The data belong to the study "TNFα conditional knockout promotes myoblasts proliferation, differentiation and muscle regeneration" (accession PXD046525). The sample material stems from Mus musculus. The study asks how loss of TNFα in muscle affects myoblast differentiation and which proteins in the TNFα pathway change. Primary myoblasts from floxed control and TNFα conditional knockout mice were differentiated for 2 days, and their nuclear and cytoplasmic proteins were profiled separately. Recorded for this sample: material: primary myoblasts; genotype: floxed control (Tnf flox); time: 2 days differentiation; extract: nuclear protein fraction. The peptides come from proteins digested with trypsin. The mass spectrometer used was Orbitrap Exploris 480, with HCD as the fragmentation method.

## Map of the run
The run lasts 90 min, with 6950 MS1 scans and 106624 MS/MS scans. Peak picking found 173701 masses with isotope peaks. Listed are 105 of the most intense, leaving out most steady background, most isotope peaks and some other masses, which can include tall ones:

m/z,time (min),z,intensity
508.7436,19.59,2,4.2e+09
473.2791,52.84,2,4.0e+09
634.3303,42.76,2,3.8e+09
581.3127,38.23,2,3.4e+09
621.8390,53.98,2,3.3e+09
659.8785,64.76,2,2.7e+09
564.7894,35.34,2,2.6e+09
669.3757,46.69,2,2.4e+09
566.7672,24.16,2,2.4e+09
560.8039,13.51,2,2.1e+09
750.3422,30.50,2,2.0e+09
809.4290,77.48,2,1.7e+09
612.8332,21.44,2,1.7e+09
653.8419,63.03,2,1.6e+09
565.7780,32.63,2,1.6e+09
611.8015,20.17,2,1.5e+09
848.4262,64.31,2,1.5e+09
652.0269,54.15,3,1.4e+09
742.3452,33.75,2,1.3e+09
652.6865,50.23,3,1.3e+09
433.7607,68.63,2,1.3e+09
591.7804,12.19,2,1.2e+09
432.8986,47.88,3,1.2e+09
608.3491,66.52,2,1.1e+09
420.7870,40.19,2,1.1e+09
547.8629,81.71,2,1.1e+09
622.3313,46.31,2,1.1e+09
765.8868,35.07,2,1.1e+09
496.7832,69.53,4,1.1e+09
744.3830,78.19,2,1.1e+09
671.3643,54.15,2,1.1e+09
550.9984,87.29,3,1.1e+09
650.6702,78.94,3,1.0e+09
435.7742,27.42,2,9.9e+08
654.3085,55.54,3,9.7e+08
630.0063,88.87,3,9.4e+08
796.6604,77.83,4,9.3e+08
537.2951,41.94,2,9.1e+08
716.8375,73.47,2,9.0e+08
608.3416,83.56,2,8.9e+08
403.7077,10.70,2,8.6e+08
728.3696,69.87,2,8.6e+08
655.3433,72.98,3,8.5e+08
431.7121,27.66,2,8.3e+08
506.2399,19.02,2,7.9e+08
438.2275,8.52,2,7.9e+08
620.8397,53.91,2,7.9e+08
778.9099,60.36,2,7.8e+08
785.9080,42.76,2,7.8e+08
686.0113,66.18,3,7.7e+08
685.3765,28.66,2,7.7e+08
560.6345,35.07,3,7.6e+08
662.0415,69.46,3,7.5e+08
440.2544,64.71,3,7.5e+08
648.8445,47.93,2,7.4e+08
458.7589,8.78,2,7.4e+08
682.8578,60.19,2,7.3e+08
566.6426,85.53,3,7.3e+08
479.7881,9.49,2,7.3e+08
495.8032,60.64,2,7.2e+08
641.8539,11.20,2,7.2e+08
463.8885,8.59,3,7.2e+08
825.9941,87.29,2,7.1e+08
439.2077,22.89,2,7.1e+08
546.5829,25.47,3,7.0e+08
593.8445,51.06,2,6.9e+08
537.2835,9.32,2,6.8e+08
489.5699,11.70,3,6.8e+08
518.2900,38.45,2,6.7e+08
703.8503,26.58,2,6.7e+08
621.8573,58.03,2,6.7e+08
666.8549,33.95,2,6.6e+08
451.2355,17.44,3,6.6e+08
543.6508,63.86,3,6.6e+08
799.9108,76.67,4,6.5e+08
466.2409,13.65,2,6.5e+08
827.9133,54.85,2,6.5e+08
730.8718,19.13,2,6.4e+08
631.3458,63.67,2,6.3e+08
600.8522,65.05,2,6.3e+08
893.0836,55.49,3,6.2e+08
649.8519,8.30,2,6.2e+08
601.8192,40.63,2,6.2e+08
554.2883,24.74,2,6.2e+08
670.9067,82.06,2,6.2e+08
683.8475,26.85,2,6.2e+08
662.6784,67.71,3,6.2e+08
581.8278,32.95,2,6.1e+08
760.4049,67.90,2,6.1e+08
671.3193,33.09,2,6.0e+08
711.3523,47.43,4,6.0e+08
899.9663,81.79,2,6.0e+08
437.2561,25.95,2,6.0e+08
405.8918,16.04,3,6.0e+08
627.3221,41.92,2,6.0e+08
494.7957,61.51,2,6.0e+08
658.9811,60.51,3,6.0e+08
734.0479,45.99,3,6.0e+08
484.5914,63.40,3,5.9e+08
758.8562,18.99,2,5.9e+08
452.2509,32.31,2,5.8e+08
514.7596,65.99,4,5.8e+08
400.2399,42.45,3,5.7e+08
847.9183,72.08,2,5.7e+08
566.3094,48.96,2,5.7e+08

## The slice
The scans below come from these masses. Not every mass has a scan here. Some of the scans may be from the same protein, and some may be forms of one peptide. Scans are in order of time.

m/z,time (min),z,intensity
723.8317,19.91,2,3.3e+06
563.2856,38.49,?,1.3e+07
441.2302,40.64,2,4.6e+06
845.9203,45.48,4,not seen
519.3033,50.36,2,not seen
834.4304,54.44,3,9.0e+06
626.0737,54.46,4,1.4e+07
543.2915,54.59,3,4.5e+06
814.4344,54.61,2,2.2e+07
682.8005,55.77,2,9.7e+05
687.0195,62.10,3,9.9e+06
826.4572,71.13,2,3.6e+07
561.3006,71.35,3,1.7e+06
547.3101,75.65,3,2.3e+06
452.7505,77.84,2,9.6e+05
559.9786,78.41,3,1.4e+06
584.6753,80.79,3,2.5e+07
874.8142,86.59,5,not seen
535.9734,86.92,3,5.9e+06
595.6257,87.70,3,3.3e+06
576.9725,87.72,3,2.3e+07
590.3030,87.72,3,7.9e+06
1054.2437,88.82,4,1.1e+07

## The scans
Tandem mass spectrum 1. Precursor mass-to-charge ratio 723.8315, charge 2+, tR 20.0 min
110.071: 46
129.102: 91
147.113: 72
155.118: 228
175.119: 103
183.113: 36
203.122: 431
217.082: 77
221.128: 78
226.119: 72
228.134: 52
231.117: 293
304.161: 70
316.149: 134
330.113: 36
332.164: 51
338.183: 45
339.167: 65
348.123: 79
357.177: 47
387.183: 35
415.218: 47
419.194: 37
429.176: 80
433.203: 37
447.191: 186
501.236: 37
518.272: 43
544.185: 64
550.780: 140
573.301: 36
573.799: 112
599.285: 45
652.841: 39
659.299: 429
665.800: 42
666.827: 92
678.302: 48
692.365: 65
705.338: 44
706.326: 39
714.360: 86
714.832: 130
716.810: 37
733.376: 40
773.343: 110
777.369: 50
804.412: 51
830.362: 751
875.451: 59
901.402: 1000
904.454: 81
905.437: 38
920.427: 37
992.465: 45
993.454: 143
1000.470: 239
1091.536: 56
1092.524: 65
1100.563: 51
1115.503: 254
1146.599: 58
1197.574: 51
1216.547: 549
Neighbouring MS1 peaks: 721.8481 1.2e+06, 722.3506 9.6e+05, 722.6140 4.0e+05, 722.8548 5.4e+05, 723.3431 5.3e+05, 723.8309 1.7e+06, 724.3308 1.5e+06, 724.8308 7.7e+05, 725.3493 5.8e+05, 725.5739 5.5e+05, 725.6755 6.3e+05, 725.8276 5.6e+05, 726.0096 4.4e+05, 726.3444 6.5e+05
Ranking: {"VMTDVAGNPEEER": "99%"}
Fragment annotation:
175.12 y1
304.16 y2
433.20 y3
659.30 y5
773.34 y6
830.36 y7
901.40 y8
1000.47 y9
1115.50 y10
1216.55 y11
231.12 b2
332.16 b3
447.19 b4
429.18 b4-H2O
599.29 b6-H2O
203.12 a2
419.19 a4
714.83 prec-H2O^2
217.08 int TD
228.13 int VAG
316.15 int TDV
330.11 int MTD-H2O
348.12 int MTD
Probable second peptide in the scan: EVQVSEVTENSAR, 2+, precursor 724.36. Ions: b3 357.18, y8 905.44, y9 992.47, y10 1091.54

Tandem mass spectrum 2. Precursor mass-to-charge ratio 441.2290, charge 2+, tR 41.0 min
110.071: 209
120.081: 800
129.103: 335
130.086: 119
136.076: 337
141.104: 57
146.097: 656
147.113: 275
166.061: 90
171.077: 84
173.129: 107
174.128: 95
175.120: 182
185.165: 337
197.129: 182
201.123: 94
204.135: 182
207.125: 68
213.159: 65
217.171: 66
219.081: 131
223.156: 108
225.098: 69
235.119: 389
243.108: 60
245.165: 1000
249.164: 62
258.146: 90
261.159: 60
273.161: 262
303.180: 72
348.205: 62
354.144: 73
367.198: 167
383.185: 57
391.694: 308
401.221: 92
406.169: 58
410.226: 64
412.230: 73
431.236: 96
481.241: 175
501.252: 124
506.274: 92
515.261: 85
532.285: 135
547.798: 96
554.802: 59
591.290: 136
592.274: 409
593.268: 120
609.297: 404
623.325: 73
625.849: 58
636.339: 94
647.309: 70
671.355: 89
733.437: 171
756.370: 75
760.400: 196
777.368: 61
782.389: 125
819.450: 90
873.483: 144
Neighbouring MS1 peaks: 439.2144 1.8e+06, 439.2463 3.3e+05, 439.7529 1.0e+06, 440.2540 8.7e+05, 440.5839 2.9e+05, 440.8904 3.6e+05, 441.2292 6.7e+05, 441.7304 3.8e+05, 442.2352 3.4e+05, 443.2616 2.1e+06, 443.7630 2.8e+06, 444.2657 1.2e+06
Ranking: {"(+26)-VFQNYGK": "70%", "anything else": "30%"}
Fragment annotation:
147.11 y1
204.14 y2
367.20 y3
481.24 y4
609.30 y5
756.37 y6
273.16 b2
401.22 b3
515.26 b4
129.10 y1-H2O
130.09 y1-NH3
592.27 y5-NH3
245.17 a2
243.11 int QN
120.08 imm. F
136.08 imm. Y

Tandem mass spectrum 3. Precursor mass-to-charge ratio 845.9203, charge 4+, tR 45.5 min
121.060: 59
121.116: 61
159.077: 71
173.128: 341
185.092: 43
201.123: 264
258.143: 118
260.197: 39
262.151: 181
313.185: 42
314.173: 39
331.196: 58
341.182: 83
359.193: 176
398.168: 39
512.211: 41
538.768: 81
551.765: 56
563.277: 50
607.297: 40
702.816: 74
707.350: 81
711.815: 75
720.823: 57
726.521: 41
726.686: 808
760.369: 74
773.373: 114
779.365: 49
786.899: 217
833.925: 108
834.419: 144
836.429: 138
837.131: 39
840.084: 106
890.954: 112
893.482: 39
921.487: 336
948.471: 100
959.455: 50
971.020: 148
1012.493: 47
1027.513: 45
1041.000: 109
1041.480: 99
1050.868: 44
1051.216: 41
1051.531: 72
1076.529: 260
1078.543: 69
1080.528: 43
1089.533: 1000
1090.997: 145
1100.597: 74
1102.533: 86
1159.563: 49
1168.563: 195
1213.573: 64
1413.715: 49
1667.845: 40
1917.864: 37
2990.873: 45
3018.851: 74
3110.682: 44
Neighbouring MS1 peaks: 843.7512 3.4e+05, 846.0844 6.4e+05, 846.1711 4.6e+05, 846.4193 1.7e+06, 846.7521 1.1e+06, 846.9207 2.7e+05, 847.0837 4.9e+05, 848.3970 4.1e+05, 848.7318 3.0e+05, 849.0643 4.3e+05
Ranking: {"ETAEQDRPSPNNTVGLVGQTDAPEVTREELK": "90%"}
Fragment annotation:
260.20 y2
1100.60 y9
786.90 y14^2
836.43 y15^2
921.49 y17^2
971.02 y18^2
1050.87 y29^3
720.82 b13^2
711.82 b13-H2O^2

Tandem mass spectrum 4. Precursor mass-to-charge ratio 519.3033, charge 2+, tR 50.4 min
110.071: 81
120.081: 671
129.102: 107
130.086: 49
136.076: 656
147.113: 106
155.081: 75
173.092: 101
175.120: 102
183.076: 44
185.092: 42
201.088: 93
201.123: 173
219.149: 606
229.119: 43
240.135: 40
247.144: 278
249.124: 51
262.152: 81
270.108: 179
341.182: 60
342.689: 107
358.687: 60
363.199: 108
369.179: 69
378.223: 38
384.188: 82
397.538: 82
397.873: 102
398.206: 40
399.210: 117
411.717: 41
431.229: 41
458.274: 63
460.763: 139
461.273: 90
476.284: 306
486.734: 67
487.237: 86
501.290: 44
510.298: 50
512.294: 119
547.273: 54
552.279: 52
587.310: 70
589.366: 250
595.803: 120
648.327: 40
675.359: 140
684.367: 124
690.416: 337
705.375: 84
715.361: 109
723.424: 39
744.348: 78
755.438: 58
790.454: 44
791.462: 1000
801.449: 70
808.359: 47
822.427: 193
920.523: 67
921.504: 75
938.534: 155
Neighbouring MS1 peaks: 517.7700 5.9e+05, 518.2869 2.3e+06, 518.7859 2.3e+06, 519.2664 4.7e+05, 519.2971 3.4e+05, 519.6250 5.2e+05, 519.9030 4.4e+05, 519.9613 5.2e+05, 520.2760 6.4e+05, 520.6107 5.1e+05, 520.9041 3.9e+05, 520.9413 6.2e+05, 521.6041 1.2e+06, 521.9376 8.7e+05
Ranking: {"VFTTILTSR": "99%"}
Fragment annotation:
175.12 y1
262.15 y2
363.20 y3
476.28 y4
589.37 y5
690.42 y6
791.46 y7
938.53 y8
247.14 b2
458.27 y4-H2O
920.52 y8-H2O
921.50 y8-NH3
460.76 y8-H2O^2
431.23 b4-H2O
219.15 a2
510.30 prec-H2O^2
249.12 int FT
120.08 imm. F

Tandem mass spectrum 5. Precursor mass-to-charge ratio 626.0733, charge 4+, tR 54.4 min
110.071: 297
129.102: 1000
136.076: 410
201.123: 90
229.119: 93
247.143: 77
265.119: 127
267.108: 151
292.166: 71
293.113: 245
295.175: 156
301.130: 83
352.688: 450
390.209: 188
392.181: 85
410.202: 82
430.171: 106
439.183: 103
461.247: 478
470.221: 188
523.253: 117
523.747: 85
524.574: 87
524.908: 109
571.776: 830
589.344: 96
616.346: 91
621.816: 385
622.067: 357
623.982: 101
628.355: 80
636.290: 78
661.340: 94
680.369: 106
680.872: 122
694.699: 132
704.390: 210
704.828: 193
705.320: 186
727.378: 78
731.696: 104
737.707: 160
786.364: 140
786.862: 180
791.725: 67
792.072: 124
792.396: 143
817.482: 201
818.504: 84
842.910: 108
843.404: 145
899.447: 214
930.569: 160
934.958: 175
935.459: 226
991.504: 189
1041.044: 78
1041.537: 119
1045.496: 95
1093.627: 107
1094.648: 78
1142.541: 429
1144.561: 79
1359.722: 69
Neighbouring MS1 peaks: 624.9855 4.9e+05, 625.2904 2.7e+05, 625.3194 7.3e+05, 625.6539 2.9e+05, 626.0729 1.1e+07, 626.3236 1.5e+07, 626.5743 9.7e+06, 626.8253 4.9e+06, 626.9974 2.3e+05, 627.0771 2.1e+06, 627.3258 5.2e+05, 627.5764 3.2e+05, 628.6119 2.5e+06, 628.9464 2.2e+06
Ranking: {"KYEVLALLYHEPPEDDKASQR": "99%"}
Fragment annotation:
390.21 y3
461.25 y4
589.34 y5
295.18 y5^2
352.69 y6^2
410.20 y7^2
1045.50 y9
523.25 y9^2
1142.54 y10
571.78 y10^2
636.29 y11^2
704.83 y12^2
470.22 y12^3
786.36 y13^2
524.57 y13^3
842.91 y14^2
934.96 y16^2
991.50 y17^2
661.34 y17^3
1041.04 y18^2
791.73 y20^3
292.17 b2
704.39 b6
817.48 b7
930.57 b8
1093.63 b9
1359.72 b11
680.37 b11^2
899.45 b15^2
621.82 prec-NH3^4
201.12 int EV-CO
229.12 int EV
265.12 int YE-CO
267.11 int HE
293.11 int YE
301.13 int YH
392.18 int YEV
430.17 int YHE
439.18 int PPED
110.07 imm. H
136.08 imm. Y
524.91 y13^3+i
622.07 prec-NH3^4+i
680.87 b11^2+i
786.86 y13^2+i
935.46 y16^2+i
1041.54 y18^2+i

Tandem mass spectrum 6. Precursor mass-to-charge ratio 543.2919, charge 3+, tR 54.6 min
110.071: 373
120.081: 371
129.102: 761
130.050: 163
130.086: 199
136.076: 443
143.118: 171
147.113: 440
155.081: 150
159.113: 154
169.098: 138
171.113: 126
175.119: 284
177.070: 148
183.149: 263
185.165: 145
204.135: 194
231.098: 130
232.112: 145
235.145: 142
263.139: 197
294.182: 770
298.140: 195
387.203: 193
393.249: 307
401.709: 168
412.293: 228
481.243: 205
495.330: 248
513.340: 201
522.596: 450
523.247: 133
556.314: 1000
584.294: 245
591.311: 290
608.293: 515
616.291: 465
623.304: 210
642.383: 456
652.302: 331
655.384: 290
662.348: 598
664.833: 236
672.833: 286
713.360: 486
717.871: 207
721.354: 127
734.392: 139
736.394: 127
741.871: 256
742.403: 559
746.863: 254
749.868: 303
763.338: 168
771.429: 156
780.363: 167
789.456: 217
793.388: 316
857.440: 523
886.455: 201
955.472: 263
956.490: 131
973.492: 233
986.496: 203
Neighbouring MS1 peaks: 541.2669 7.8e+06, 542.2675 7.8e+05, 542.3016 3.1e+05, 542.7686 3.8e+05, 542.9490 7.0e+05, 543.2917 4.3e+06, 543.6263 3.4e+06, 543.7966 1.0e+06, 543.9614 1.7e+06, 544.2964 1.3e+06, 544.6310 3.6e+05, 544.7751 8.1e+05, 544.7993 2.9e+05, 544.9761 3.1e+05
Ranking: {"KLGLTEEDSVYVFK": "99%"}
Fragment annotation:
147.11 y1
294.18 y2
393.25 y3
556.31 y4
655.38 y5
857.44 y7
412.29 b4
513.34 b5
642.38 b6
771.43 b7
886.46 b8
973.49 b9
129.10 y1-H2O
130.09 y1-NH3
741.87 y13-NH3^2
495.33 b5-H2O
955.47 b9-H2O
143.12 int LG-CO
171.11 int LG
231.10 int TE
235.15 int VY-CO
263.14 int VY
120.08 imm. F
136.08 imm. Y

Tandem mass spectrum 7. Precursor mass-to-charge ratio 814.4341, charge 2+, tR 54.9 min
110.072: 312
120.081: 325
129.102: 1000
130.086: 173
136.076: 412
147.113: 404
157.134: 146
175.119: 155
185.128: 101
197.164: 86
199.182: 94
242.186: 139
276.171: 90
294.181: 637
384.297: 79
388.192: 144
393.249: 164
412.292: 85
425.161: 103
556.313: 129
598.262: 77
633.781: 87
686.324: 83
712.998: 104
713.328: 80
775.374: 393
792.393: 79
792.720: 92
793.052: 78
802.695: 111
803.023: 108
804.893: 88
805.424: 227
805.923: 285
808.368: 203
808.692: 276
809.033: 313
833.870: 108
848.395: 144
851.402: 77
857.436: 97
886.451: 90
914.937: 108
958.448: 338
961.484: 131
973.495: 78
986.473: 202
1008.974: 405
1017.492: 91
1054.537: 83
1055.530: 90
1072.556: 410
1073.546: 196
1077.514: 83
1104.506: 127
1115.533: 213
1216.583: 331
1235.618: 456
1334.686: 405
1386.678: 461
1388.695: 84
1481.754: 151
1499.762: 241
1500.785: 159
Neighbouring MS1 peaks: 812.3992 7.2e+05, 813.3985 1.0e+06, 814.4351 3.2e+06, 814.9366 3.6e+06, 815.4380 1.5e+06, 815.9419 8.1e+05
The same neutral mass as scan 6, at another charge and at about the same time. The peaks in common include that scan's b4, b8, y1, y2, y3, y4 and y7.
Ranking: {"KLGLTEEDSVYVFK": "99%"}
Fragment annotation:
147.11 y1
294.18 y2
393.25 y3
556.31 y4
857.44 y7
1115.53 y9
1216.58 y10
1386.68 y12
1499.76 y13
242.19 b2
412.29 b4
886.45 b8
1072.56 b10
1235.62 b11
1334.69 b12
1481.75 b13
129.10 y1-H2O
130.09 y1-NH3
276.17 y2-H2O
1054.54 b10-H2O
1055.53 b10-NH3
384.30 a4
805.42 prec-H2O^2
805.92 prec-NH3^2
120.08 imm. F
136.08 imm. Y

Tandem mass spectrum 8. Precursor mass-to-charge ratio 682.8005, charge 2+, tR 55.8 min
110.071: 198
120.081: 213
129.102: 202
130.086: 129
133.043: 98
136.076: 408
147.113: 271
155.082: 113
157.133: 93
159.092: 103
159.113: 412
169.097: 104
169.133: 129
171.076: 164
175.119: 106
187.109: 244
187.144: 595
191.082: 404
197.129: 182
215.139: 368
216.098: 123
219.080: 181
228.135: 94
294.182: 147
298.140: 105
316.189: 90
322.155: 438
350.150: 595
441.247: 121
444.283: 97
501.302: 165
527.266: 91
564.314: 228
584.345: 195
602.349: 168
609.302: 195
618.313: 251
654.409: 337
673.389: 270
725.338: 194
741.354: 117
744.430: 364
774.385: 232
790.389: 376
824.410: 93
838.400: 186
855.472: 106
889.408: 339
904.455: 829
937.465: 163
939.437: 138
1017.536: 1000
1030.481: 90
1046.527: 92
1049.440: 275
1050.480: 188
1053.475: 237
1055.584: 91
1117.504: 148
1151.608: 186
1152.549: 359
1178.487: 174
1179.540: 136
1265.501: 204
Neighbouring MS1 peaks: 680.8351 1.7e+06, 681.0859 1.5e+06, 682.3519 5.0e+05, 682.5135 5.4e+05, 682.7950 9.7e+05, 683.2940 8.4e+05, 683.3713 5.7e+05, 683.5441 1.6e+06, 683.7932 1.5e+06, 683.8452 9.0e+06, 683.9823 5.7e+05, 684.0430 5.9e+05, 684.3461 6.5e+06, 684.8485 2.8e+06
Ranking: {"VSEC(cam)N(deam)GEFFFK": "90%"}
Fragment annotation:
147.11 y1
294.18 y2
441.25 y3
774.39 y6
889.41 y7
1049.44 y8
1178.49 y9
1265.50 y10
187.11 b2
129.10 y1-H2O
130.09 y1-NH3
169.10 b2-H2O
298.14 b3-H2O
159.11 a2
120.08 imm. F
133.04 imm. C(cam)

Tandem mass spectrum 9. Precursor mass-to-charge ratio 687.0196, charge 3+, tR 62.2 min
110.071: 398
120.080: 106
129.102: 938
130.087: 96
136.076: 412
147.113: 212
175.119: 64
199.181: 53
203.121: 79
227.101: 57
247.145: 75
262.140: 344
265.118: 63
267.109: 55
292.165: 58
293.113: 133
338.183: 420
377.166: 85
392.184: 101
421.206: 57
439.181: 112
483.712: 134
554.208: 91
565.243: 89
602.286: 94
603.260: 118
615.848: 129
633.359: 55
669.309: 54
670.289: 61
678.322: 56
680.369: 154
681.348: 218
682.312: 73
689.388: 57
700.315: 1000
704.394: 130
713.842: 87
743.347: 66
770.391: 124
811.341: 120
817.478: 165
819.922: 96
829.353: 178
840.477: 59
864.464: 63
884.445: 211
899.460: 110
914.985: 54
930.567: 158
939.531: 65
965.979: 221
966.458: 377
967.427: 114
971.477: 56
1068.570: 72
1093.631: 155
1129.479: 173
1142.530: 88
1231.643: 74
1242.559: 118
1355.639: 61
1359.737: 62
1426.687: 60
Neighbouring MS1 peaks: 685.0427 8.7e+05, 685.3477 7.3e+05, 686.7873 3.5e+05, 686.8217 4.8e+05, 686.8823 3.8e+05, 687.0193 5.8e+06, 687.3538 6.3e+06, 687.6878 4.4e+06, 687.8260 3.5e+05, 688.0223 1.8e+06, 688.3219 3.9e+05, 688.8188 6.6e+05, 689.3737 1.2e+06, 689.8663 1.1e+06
Compared with scan 5, this peptide measures about 442.23 Da lighter. The peaks in common include scan 5's b2, b6, b7, b8, b9, b11, b11^2 and b15^2. Shifted by that mass, divided by the ion's charge: scan 5's y5 to 147.11 (y1 here), y9 to 603.26 (y5 here), y10 to 700.32 (y6 here), y12^2 to 483.71 (y8^2 here), y13^2 to 565.24 (y9^2 here).
Ranking: {"KYEVLALLYHEPPEDDK": "99%"}
Fragment annotation:
147.11 y1
262.14 y2
377.17 y3
603.26 y5
700.32 y6
829.35 y7
483.71 y8^2
1129.48 y9
565.24 y9^2
1242.56 y10
1355.64 y11
678.32 y11^2
1426.69 y12
713.84 y12^2
770.39 y13^2
819.92 y14^2
884.45 y15^2
965.98 y16^2
292.17 b2
421.21 b3
633.36 b5
704.39 b6
817.48 b7
930.57 b8
1093.63 b9
615.85 b10^2
1359.74 b11
680.37 b11^2
899.46 b15^2
129.10 y1-H2O
130.09 y1-NH3
682.31 y6-H2O
811.34 y7-H2O
681.35 prec-NH3^3
227.10 int EP
265.12 int YE-CO
267.11 int HE
293.11 int YE
392.18 int YEV
439.18 int PPED
554.21 int PPEDD
110.07 imm. H
136.08 imm. Y

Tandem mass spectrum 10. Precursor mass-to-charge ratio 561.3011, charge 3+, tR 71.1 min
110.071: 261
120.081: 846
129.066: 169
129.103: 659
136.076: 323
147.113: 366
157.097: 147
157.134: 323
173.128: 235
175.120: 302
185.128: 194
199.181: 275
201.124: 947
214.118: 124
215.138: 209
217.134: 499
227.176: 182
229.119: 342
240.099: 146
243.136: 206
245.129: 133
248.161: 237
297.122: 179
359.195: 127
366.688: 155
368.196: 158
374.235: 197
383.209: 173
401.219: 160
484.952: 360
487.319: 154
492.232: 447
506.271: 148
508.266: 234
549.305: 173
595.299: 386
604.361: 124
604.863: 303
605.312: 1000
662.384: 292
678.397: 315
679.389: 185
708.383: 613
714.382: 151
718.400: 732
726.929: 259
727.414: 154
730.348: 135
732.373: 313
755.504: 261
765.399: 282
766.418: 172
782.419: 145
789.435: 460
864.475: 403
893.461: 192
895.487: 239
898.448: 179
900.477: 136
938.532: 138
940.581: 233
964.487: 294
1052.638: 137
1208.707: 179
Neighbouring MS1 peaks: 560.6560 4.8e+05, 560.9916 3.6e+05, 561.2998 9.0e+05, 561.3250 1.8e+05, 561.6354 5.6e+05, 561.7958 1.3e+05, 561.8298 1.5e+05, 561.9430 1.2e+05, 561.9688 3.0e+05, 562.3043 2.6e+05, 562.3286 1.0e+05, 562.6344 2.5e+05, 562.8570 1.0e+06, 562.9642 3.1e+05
Ranking: {"KYGISLCQAILDETK": "99%"}
Fragment annotation:
147.11 y1
248.16 y2
492.23 y4
605.31 y5
718.40 y6
789.44 y7
549.31 b5
662.38 b6
765.40 b7
383.21 b7^2
893.46 b8
964.49 b9
129.10 y1-H2O
359.20 y3-H2O
900.48 y8-NH3
136.08 imm. Y

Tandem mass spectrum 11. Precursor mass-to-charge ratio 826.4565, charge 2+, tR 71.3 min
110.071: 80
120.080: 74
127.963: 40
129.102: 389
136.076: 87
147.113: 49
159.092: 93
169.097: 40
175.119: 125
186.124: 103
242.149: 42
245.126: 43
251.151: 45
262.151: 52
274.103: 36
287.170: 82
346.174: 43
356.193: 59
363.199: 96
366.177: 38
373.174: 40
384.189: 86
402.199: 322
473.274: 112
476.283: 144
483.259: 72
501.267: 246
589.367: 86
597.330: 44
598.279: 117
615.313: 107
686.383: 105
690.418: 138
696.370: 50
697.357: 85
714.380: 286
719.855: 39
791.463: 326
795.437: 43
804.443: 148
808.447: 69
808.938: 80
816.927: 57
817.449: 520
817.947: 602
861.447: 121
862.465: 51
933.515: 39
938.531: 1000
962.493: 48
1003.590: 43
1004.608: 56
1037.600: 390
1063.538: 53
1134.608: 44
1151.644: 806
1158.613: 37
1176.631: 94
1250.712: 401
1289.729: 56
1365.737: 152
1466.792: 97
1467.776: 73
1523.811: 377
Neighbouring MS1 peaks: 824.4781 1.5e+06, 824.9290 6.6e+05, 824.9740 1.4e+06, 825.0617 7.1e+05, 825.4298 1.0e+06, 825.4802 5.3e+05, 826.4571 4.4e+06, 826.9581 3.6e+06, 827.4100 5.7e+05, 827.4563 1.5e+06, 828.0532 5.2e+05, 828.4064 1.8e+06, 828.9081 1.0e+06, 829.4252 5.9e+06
Compared with scan 4, this peptide measures about 614.31 Da heavier. Recurring here: that scan's y1, y2, y3, y4, y5, y6, y7 and y8. Moved by the same mass: scan 4's b2 to 861.45 (b8 here).
Ranking: {"KGTDVNVFTTILTSR": "99%"}
Fragment annotation:
175.12 y1
262.15 y2
363.20 y3
476.28 y4
589.37 y5
690.42 y6
791.46 y7
938.53 y8
1037.60 y9
1151.64 y10
1250.71 y11
1365.74 y12
1466.79 y13
1523.81 y14
186.12 b2
287.17 b3
402.20 b4
501.27 b5
615.31 b6
714.38 b7
861.45 b8
962.49 b9
1063.54 b10
1176.63 b11
245.13 y2-NH3
346.17 y3-NH3
1134.61 y10-NH3
169.10 b2-NH3
384.19 b4-H2O
483.26 b5-H2O
598.28 b6-NH3
696.37 b7-H2O
697.36 b7-NH3
1158.61 b11-H2O
473.27 a5
686.38 a7
817.45 prec-H2O^2
817.95 prec-NH3^2
274.10 int GTD
373.17 int GTDV
120.08 imm. F

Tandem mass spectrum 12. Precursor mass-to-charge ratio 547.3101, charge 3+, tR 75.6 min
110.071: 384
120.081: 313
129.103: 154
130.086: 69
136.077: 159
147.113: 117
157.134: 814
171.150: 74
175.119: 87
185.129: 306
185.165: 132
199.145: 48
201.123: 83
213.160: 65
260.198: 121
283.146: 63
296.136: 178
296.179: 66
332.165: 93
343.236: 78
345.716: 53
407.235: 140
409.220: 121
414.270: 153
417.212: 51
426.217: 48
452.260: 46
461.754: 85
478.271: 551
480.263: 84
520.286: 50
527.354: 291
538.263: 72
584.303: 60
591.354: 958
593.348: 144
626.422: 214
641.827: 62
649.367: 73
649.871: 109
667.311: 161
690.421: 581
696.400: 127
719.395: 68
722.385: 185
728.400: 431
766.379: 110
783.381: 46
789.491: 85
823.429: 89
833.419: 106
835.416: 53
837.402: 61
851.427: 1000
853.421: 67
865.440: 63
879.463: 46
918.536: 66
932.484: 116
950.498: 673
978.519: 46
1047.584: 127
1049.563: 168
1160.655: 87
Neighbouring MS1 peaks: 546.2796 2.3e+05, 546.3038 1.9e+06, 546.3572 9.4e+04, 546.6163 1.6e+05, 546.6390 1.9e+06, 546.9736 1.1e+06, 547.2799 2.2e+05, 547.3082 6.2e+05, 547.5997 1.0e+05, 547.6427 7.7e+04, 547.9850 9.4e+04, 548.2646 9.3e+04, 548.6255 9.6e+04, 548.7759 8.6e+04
Ranking: {"ALTGHLEEVVLAM(ox)LK": "99%"}
Fragment annotation:
147.11 y1
260.20 y2
407.24 y3
478.27 y4
591.35 y5
296.18 y5^2
690.42 y6
345.72 y6^2
789.49 y7
918.54 y8
1047.58 y9
1160.66 y10
649.37 y11^2
728.40 y13^2
185.13 b2
480.26 b5
593.35 b6
722.39 b7
851.43 b8
426.22 b8^2
950.50 b9
1049.56 b10
129.10 y1-H2O
130.09 y1-NH3
343.24 y3-CH4SO
414.27 y4-CH4SO
527.35 y5-CH4SO
626.42 y6-CH4SO
696.40 y13-CH4SO^2
719.40 y13-H2O^2
833.42 b8-H2O
417.21 b8-H2O^2
932.48 b9-H2O
157.13 a2
452.26 a5
823.43 a8
171.15 int VV-CO
185.17 int VL-CO
199.15 int VV
213.16 int VL
296.14 int TGH
332.17 int LAM(ox)
409.22 int LTGH
110.07 imm. H
649.87 y11^2+i

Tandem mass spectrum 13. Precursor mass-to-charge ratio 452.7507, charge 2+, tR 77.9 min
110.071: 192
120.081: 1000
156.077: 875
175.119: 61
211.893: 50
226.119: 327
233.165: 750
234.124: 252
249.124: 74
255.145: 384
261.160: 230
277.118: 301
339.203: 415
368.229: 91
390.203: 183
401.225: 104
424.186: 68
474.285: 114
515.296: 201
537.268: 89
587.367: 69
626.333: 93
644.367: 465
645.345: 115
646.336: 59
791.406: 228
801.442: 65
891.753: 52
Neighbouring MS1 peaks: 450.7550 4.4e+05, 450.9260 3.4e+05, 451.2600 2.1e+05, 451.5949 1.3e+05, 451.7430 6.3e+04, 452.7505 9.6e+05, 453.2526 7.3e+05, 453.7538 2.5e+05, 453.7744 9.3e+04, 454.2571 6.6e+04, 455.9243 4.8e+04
Ranking: {"LFEFLVH": "99%"}
Fragment annotation:
156.08 y1
255.15 y2
368.23 y3
515.30 y4
791.41 y6
261.16 b2
390.20 b3
537.27 b4
626.33 y5-H2O
233.17 a2
249.12 int FE-CO
277.12 int FE
424.19 int FEF
110.07 imm. H
120.08 imm. F

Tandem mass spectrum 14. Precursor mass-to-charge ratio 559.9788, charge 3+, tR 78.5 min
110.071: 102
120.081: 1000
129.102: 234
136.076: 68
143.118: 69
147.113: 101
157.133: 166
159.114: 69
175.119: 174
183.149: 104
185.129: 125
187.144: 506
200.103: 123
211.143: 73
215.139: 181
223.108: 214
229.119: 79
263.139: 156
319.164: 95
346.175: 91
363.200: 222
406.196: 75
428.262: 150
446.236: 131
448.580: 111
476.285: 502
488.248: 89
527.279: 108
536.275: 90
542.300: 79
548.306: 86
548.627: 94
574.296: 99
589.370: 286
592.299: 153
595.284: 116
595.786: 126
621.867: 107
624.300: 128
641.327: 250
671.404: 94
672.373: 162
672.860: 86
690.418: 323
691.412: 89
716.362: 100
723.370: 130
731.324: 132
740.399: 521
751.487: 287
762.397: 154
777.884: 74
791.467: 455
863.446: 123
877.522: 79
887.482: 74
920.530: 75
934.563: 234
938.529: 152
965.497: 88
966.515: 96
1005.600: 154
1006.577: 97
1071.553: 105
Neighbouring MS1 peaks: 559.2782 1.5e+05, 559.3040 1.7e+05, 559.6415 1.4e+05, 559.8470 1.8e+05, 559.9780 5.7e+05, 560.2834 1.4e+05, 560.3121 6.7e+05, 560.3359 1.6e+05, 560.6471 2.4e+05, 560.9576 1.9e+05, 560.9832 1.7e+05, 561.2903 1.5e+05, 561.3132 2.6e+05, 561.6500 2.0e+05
Ranking: unassigned

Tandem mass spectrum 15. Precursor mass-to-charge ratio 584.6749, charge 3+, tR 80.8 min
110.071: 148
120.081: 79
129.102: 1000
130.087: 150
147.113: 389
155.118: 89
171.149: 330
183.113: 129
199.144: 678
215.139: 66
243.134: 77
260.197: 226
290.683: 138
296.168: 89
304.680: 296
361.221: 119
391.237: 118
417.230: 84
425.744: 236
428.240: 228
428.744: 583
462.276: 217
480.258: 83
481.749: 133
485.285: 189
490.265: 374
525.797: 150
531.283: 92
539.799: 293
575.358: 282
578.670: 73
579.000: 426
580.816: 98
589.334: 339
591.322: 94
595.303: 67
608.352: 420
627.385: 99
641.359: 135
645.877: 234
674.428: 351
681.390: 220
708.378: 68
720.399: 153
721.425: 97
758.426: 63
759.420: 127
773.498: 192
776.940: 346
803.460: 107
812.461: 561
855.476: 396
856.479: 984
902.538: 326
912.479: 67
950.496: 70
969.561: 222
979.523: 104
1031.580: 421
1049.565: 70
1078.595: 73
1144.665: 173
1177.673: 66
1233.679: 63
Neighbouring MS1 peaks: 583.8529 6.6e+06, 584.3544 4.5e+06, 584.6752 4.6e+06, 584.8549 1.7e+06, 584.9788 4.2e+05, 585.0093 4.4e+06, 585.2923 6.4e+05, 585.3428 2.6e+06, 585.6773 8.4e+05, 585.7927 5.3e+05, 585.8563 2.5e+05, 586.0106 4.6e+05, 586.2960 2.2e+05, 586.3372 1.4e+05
Ranking: {"KALTGHLEEVVLAMLK": "99%"}
Fragment annotation:
147.11 y1
260.20 y2
391.24 y3
462.28 y4
575.36 y5
674.43 y6
773.50 y7
902.54 y8
1031.58 y9
1144.67 y10
641.36 y11^2
720.40 y13^2
776.94 y14^2
812.46 y15^2
608.35 b6
304.68 b6^2
361.22 b7^2
425.74 b8^2
979.52 b9
490.27 b9^2
1078.60 b10
539.80 b10^2
589.33 b11^2
645.88 b12^2
681.39 b13^2
803.46 b15^2
129.10 y1-H2O
130.09 y1-NH3
183.11 b2-NH3
591.32 b6-NH3
296.17 b6-NH3^2
417.23 b8-NH3^2
481.75 b9-NH3^2
531.28 b10-NH3^2
580.82 b11-NH3^2
578.67 prec-H2O^3
579.00 prec-NH3^3
171.15 int VV-CO
199.14 int VV
215.14 int LT
243.13 int LE
110.07 imm. H

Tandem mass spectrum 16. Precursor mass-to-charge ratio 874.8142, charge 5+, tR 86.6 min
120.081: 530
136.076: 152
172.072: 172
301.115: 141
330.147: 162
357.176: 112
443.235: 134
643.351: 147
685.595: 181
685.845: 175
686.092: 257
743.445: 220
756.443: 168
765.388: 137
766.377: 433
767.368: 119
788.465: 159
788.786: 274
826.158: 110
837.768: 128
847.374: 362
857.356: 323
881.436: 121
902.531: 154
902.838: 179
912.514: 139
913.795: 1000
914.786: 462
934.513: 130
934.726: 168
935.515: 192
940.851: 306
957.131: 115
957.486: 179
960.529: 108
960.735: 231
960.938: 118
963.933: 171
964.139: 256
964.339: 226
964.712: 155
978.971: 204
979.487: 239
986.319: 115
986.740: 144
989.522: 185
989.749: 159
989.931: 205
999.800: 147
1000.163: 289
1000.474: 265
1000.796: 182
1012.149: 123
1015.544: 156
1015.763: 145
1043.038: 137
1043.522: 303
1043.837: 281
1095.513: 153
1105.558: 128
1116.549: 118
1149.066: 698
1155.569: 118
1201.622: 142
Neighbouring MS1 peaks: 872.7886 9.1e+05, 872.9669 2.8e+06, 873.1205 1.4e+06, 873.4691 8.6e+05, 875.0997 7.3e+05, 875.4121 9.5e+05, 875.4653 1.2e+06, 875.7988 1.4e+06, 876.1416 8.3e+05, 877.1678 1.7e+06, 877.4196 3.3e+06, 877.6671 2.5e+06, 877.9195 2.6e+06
Ranking: {"LNEIDFYEAFMEEPMTIPDKPNSEEEIVSFVEEHRR": "90%"}
Fragment annotation:
765.39 y12^2
978.97 y16^2
1043.04 y17^2
1149.07 y19^2
766.38 y19^3
837.77 y21^3
881.44 y22^3
913.80 y23^3
999.80 y25^3
357.18 b3
1095.51 b9
330.15 int PMT
443.24 int PMTI
120.08 imm. F
136.08 imm. Y

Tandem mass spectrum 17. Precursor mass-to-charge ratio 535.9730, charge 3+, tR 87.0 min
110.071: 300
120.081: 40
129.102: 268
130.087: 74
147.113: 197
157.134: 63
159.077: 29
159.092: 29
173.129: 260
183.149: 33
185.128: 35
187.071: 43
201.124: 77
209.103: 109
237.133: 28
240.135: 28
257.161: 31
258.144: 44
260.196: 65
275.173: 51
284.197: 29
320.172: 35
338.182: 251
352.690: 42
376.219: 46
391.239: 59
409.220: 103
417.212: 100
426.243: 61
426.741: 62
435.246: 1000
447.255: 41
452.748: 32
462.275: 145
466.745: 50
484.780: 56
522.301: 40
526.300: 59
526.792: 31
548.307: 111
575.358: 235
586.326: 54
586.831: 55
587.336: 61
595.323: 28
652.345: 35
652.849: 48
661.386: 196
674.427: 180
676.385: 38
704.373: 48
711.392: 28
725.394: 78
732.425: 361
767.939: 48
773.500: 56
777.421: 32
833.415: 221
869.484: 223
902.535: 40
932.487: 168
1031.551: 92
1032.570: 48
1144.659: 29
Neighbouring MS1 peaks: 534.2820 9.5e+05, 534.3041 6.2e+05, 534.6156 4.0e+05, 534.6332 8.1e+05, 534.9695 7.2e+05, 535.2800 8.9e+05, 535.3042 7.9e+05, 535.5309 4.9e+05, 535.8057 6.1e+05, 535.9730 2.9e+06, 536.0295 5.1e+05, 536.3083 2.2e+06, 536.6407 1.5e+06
Compared with scan 12, this peptide measures about 34.01 Da lighter. Shared peaks include scan 12's b2, y1 and y2. Shifted by that mass, divided by the ion's charge: scan 12's y13^2 to 711.39.
Ranking: {"ALT(-h2o)GHLEEVVLAMLK": "75%", "ALTGHLE(-h2o)EVVLAMLK": "10%", "anything else": "15%"}
Fragment annotation under the best match:
147.11 y1
260.20 y2
391.24 y3
462.28 y4
575.36 y5
674.43 y6
773.50 y7
902.54 y8
711.39 y13^2
767.94 y14^2
185.13 b2
704.37 b7
352.69 b7^2
833.42 b8
417.21 b8^2
932.49 b9
466.75 b9^2
1031.55 b10
129.10 y1-H2O
130.09 y1-NH3
157.13 a2
284.20 int VLA
110.07 imm. H

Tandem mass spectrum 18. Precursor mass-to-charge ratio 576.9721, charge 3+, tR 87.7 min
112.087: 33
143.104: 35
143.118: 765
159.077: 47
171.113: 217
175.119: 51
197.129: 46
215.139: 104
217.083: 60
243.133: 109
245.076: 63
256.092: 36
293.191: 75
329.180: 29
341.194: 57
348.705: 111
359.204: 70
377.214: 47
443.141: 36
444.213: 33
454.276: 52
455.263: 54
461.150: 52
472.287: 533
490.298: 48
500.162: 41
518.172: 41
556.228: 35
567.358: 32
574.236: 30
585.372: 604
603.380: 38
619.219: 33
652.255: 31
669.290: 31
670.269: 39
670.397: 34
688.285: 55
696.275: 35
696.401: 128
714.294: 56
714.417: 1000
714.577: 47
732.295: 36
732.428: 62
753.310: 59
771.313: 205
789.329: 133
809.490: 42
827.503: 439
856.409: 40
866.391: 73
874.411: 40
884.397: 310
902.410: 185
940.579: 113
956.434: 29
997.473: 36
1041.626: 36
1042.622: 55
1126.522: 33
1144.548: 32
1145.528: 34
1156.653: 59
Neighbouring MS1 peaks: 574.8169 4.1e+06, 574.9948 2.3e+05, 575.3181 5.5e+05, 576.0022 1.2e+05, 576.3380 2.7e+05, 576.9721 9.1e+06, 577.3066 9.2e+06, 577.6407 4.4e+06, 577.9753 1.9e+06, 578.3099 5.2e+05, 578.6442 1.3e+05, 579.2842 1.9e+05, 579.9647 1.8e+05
Ranking: no peptide assigned

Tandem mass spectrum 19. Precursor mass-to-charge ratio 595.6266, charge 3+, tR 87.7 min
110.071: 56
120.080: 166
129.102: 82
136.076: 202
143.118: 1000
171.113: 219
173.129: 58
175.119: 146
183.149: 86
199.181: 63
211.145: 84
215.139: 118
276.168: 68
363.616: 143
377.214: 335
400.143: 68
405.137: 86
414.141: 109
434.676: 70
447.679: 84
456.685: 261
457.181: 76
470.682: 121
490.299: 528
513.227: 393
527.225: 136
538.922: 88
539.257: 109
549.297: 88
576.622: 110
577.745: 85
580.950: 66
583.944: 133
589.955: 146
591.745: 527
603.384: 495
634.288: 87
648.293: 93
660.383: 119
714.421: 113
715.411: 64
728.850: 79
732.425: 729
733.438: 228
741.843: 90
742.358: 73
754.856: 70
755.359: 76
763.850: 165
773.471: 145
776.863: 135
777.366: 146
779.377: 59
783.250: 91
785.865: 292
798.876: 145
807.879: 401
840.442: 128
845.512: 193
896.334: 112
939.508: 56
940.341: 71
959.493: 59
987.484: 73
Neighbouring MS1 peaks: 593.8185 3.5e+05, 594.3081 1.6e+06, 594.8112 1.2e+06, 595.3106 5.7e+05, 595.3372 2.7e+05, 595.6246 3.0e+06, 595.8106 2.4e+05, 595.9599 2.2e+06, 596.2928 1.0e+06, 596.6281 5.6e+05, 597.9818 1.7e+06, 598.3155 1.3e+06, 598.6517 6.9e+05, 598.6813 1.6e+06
Ranking: {"GLGTDEDTLIEILTTR plus a calcium ion in place of two protons (+37.947 Da), site not determined": "90%"}
Fragment annotation:
175.12 y1
276.17 y2
377.21 y3
490.30 y4
603.38 y5
732.43 y6
845.51 y7
728.85 y12^2
779.38 y13^2
807.88 y14^2
538.92 y14^3
576.62 y15^3
171.11 b2
714.42 y6-H2O
798.88 y14-H2O^2
143.12 a2
589.96 prec-NH3^3
215.14 int TL
539.26 y14^3+i

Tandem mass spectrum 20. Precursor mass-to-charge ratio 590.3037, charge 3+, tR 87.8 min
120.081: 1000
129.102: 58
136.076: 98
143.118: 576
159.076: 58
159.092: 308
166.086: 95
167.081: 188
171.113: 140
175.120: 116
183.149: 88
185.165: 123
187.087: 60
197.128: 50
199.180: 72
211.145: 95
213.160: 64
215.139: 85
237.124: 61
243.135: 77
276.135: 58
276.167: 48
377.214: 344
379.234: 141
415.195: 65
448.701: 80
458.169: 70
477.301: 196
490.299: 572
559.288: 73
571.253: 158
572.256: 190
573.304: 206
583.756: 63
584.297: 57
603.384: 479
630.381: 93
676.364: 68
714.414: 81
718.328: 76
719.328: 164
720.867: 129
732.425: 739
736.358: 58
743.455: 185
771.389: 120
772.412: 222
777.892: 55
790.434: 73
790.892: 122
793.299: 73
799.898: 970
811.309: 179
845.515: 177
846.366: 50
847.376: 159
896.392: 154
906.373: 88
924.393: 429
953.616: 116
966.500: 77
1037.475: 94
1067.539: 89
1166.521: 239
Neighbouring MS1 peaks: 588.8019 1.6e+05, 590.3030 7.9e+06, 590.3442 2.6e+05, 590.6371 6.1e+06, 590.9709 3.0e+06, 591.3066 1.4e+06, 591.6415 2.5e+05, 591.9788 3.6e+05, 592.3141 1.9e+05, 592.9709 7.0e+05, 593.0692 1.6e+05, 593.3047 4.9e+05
Against scan 19, this peptide measures about 15.97 Da lighter. Shared peaks include that scan's b2, y1, y2, y3, y4, y5, y6 and y7. Shifted by that mass, divided by the ion's charge: that scan's y12^2 to 720.87, y13^2 to 771.39, y14^2 to 799.90.
Ranking: {"GLGTDEDTLIEILTTR and a sodium ion in place of a proton (+21.982 Da), position not fixed by the fragments": "90%"}
Fragment annotation:
175.12 y1
276.17 y2
377.21 y3
490.30 y4
603.38 y5
732.43 y6
845.52 y7
720.87 y12^2
771.39 y13^2
799.90 y14^2
171.11 b2
811.31 b8
924.39 b9
1037.48 b10
1166.52 b11
714.41 y6-H2O
790.89 y14-H2O^2
793.30 b8-H2O
143.12 a2
896.39 a9
584.30 prec-H2O^3
159.08 int GT
197.13 int TL-H2O
215.14 int TL
243.14 int IE

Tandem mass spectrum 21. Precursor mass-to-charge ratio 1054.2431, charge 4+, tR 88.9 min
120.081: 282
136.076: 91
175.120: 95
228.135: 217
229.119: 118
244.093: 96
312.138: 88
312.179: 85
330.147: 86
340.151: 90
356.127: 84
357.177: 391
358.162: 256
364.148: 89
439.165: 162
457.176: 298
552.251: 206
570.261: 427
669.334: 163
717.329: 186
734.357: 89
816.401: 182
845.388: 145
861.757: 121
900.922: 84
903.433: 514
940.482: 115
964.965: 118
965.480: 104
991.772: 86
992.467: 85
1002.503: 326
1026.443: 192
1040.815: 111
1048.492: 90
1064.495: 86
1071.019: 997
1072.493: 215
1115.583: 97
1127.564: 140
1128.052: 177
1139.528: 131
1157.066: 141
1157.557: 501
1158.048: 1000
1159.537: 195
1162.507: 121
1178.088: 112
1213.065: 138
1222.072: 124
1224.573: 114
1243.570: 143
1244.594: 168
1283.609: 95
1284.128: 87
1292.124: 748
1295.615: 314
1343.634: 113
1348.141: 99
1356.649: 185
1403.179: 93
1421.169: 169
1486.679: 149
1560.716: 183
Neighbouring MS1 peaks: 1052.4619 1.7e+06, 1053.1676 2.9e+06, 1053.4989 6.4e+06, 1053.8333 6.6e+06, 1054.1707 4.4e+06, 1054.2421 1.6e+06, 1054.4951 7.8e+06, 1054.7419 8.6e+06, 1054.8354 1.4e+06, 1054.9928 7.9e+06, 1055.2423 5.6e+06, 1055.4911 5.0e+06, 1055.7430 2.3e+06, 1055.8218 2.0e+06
Relative to scan 16, this peptide measures about 156.09 Da lighter. Recurring here: scan 16's b3. Moved by the same mass, divided by the ion's charge: scan 16's y16^2 to 900.92 (y15^2 here), y19^2 to 1071.02 (y18^2 here), y23^3 to 861.76 (y22^3 here).
Ranking: {"LNEIDFYEAFMEEPMTIPDKPNSEEEIVSFVEEHR": "99%"}
Fragment annotation:
175.12 y1
312.18 y2
570.26 y4
669.33 y5
816.40 y6
903.43 y7
1002.50 y8
1115.58 y9
900.92 y15^2
964.97 y16^2
1071.02 y18^2
1127.56 y19^2
1178.09 y20^2
1292.12 y22^2
861.76 y22^3
1356.65 y23^2
1421.17 y24^2
1486.68 y25^2
228.14 b2
357.18 b3
552.25 y4-H2O
1283.61 y22-NH3^2
1348.14 y23-NH3^2
340.15 b3-NH3
1224.57 b10-H2O
229.12 int ID
244.09 int NE
312.14 int PMT-H2O
330.15 int PMT
358.16 int EID
364.15 int YEA
120.08 imm. F
136.08 imm. Y

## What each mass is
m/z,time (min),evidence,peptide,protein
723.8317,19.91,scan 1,VMTDVAGNPEEER,Smarcd3
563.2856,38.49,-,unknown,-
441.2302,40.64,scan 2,(+26)-VFQNYGK (uncertain),"Anxa1, if the peptide is right"
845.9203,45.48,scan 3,ETAEQDRPSPNNTVGLVGQTDAPEVTREELK,Ints2
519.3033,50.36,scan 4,VFTTILTSR,Anxa1
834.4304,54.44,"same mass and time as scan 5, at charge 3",KYEVLALLYHEPPEDDKASQR,Casq1
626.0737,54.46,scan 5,KYEVLALLYHEPPEDDKASQR,Casq1
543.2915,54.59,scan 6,KLGLTEEDSVYVFK,Casq1
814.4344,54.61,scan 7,KLGLTEEDSVYVFK,Casq1
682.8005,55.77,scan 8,VSEC(cam)N(deam)GEFFFK,Ints2
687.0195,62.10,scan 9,KYEVLALLYHEPPEDDK,Casq1
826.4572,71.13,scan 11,KGTDVNVFTTILTSR,Anxa1
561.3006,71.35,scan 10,KYGISLCQAILDETK,Anxa1
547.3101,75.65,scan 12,ALTGHLEEVVLAM(ox)LK,Anxa1
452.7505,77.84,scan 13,LFEFLVH,Smarcd3
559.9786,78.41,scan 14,unknown,-
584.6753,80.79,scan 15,KALTGHLEEVVLAMLK,Anxa1
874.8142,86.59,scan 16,LNEIDFYEAFMEEPMTIPDKPNSEEEIVSFVEEHRR,Casq1
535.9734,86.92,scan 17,ALT(-h2o)GHLEEVVLAMLK (site uncertain),Anxa1
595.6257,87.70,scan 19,GLGTDEDTLIEILTTR with a calcium ion in place of two protons (+37.947 Da) (unlocalised),Anxa1
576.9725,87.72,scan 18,unknown,-
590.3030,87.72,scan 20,GLGTDEDTLIEILTTR + a sodium ion in place of a proton (+21.982 Da) (site open),Anxa1
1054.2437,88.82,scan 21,LNEIDFYEAFMEEPMTIPDKPNSEEEIVSFVEEHR,Casq1

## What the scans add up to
- Scans 1 and 13: 2 peptides of SWI/SNF-related matrix-associated actin-dependent regulator of chromatin subfamily D member 3 (Smarcd3, Q6P9Z1). These scans cover residues 18-24 and 433-445 of its 483 residues.
- Scans 3 and 8: 2 peptides of Integrator complex subunit 2 (Ints2, Q80UK8). These scans cover residues 146-156 and 891-921 of its 1198 residues.
- Scans 4, 10, 11, 12, 15, 17, 19 and 20: 6 peptides of Annexin A1 (Anxa1, P10107). These scans cover residues 98-113, 129-144, 214-228 and 318-332 of its 346 residues. Scan 2 may belong here too.
- Scans 5, 6, 7, 9, 16 and 21: 5 peptides of Calsequestrin-1 (Casq1, O09165). These scans cover residues 63-83, 120-133 and 226-261 of its 405 residues.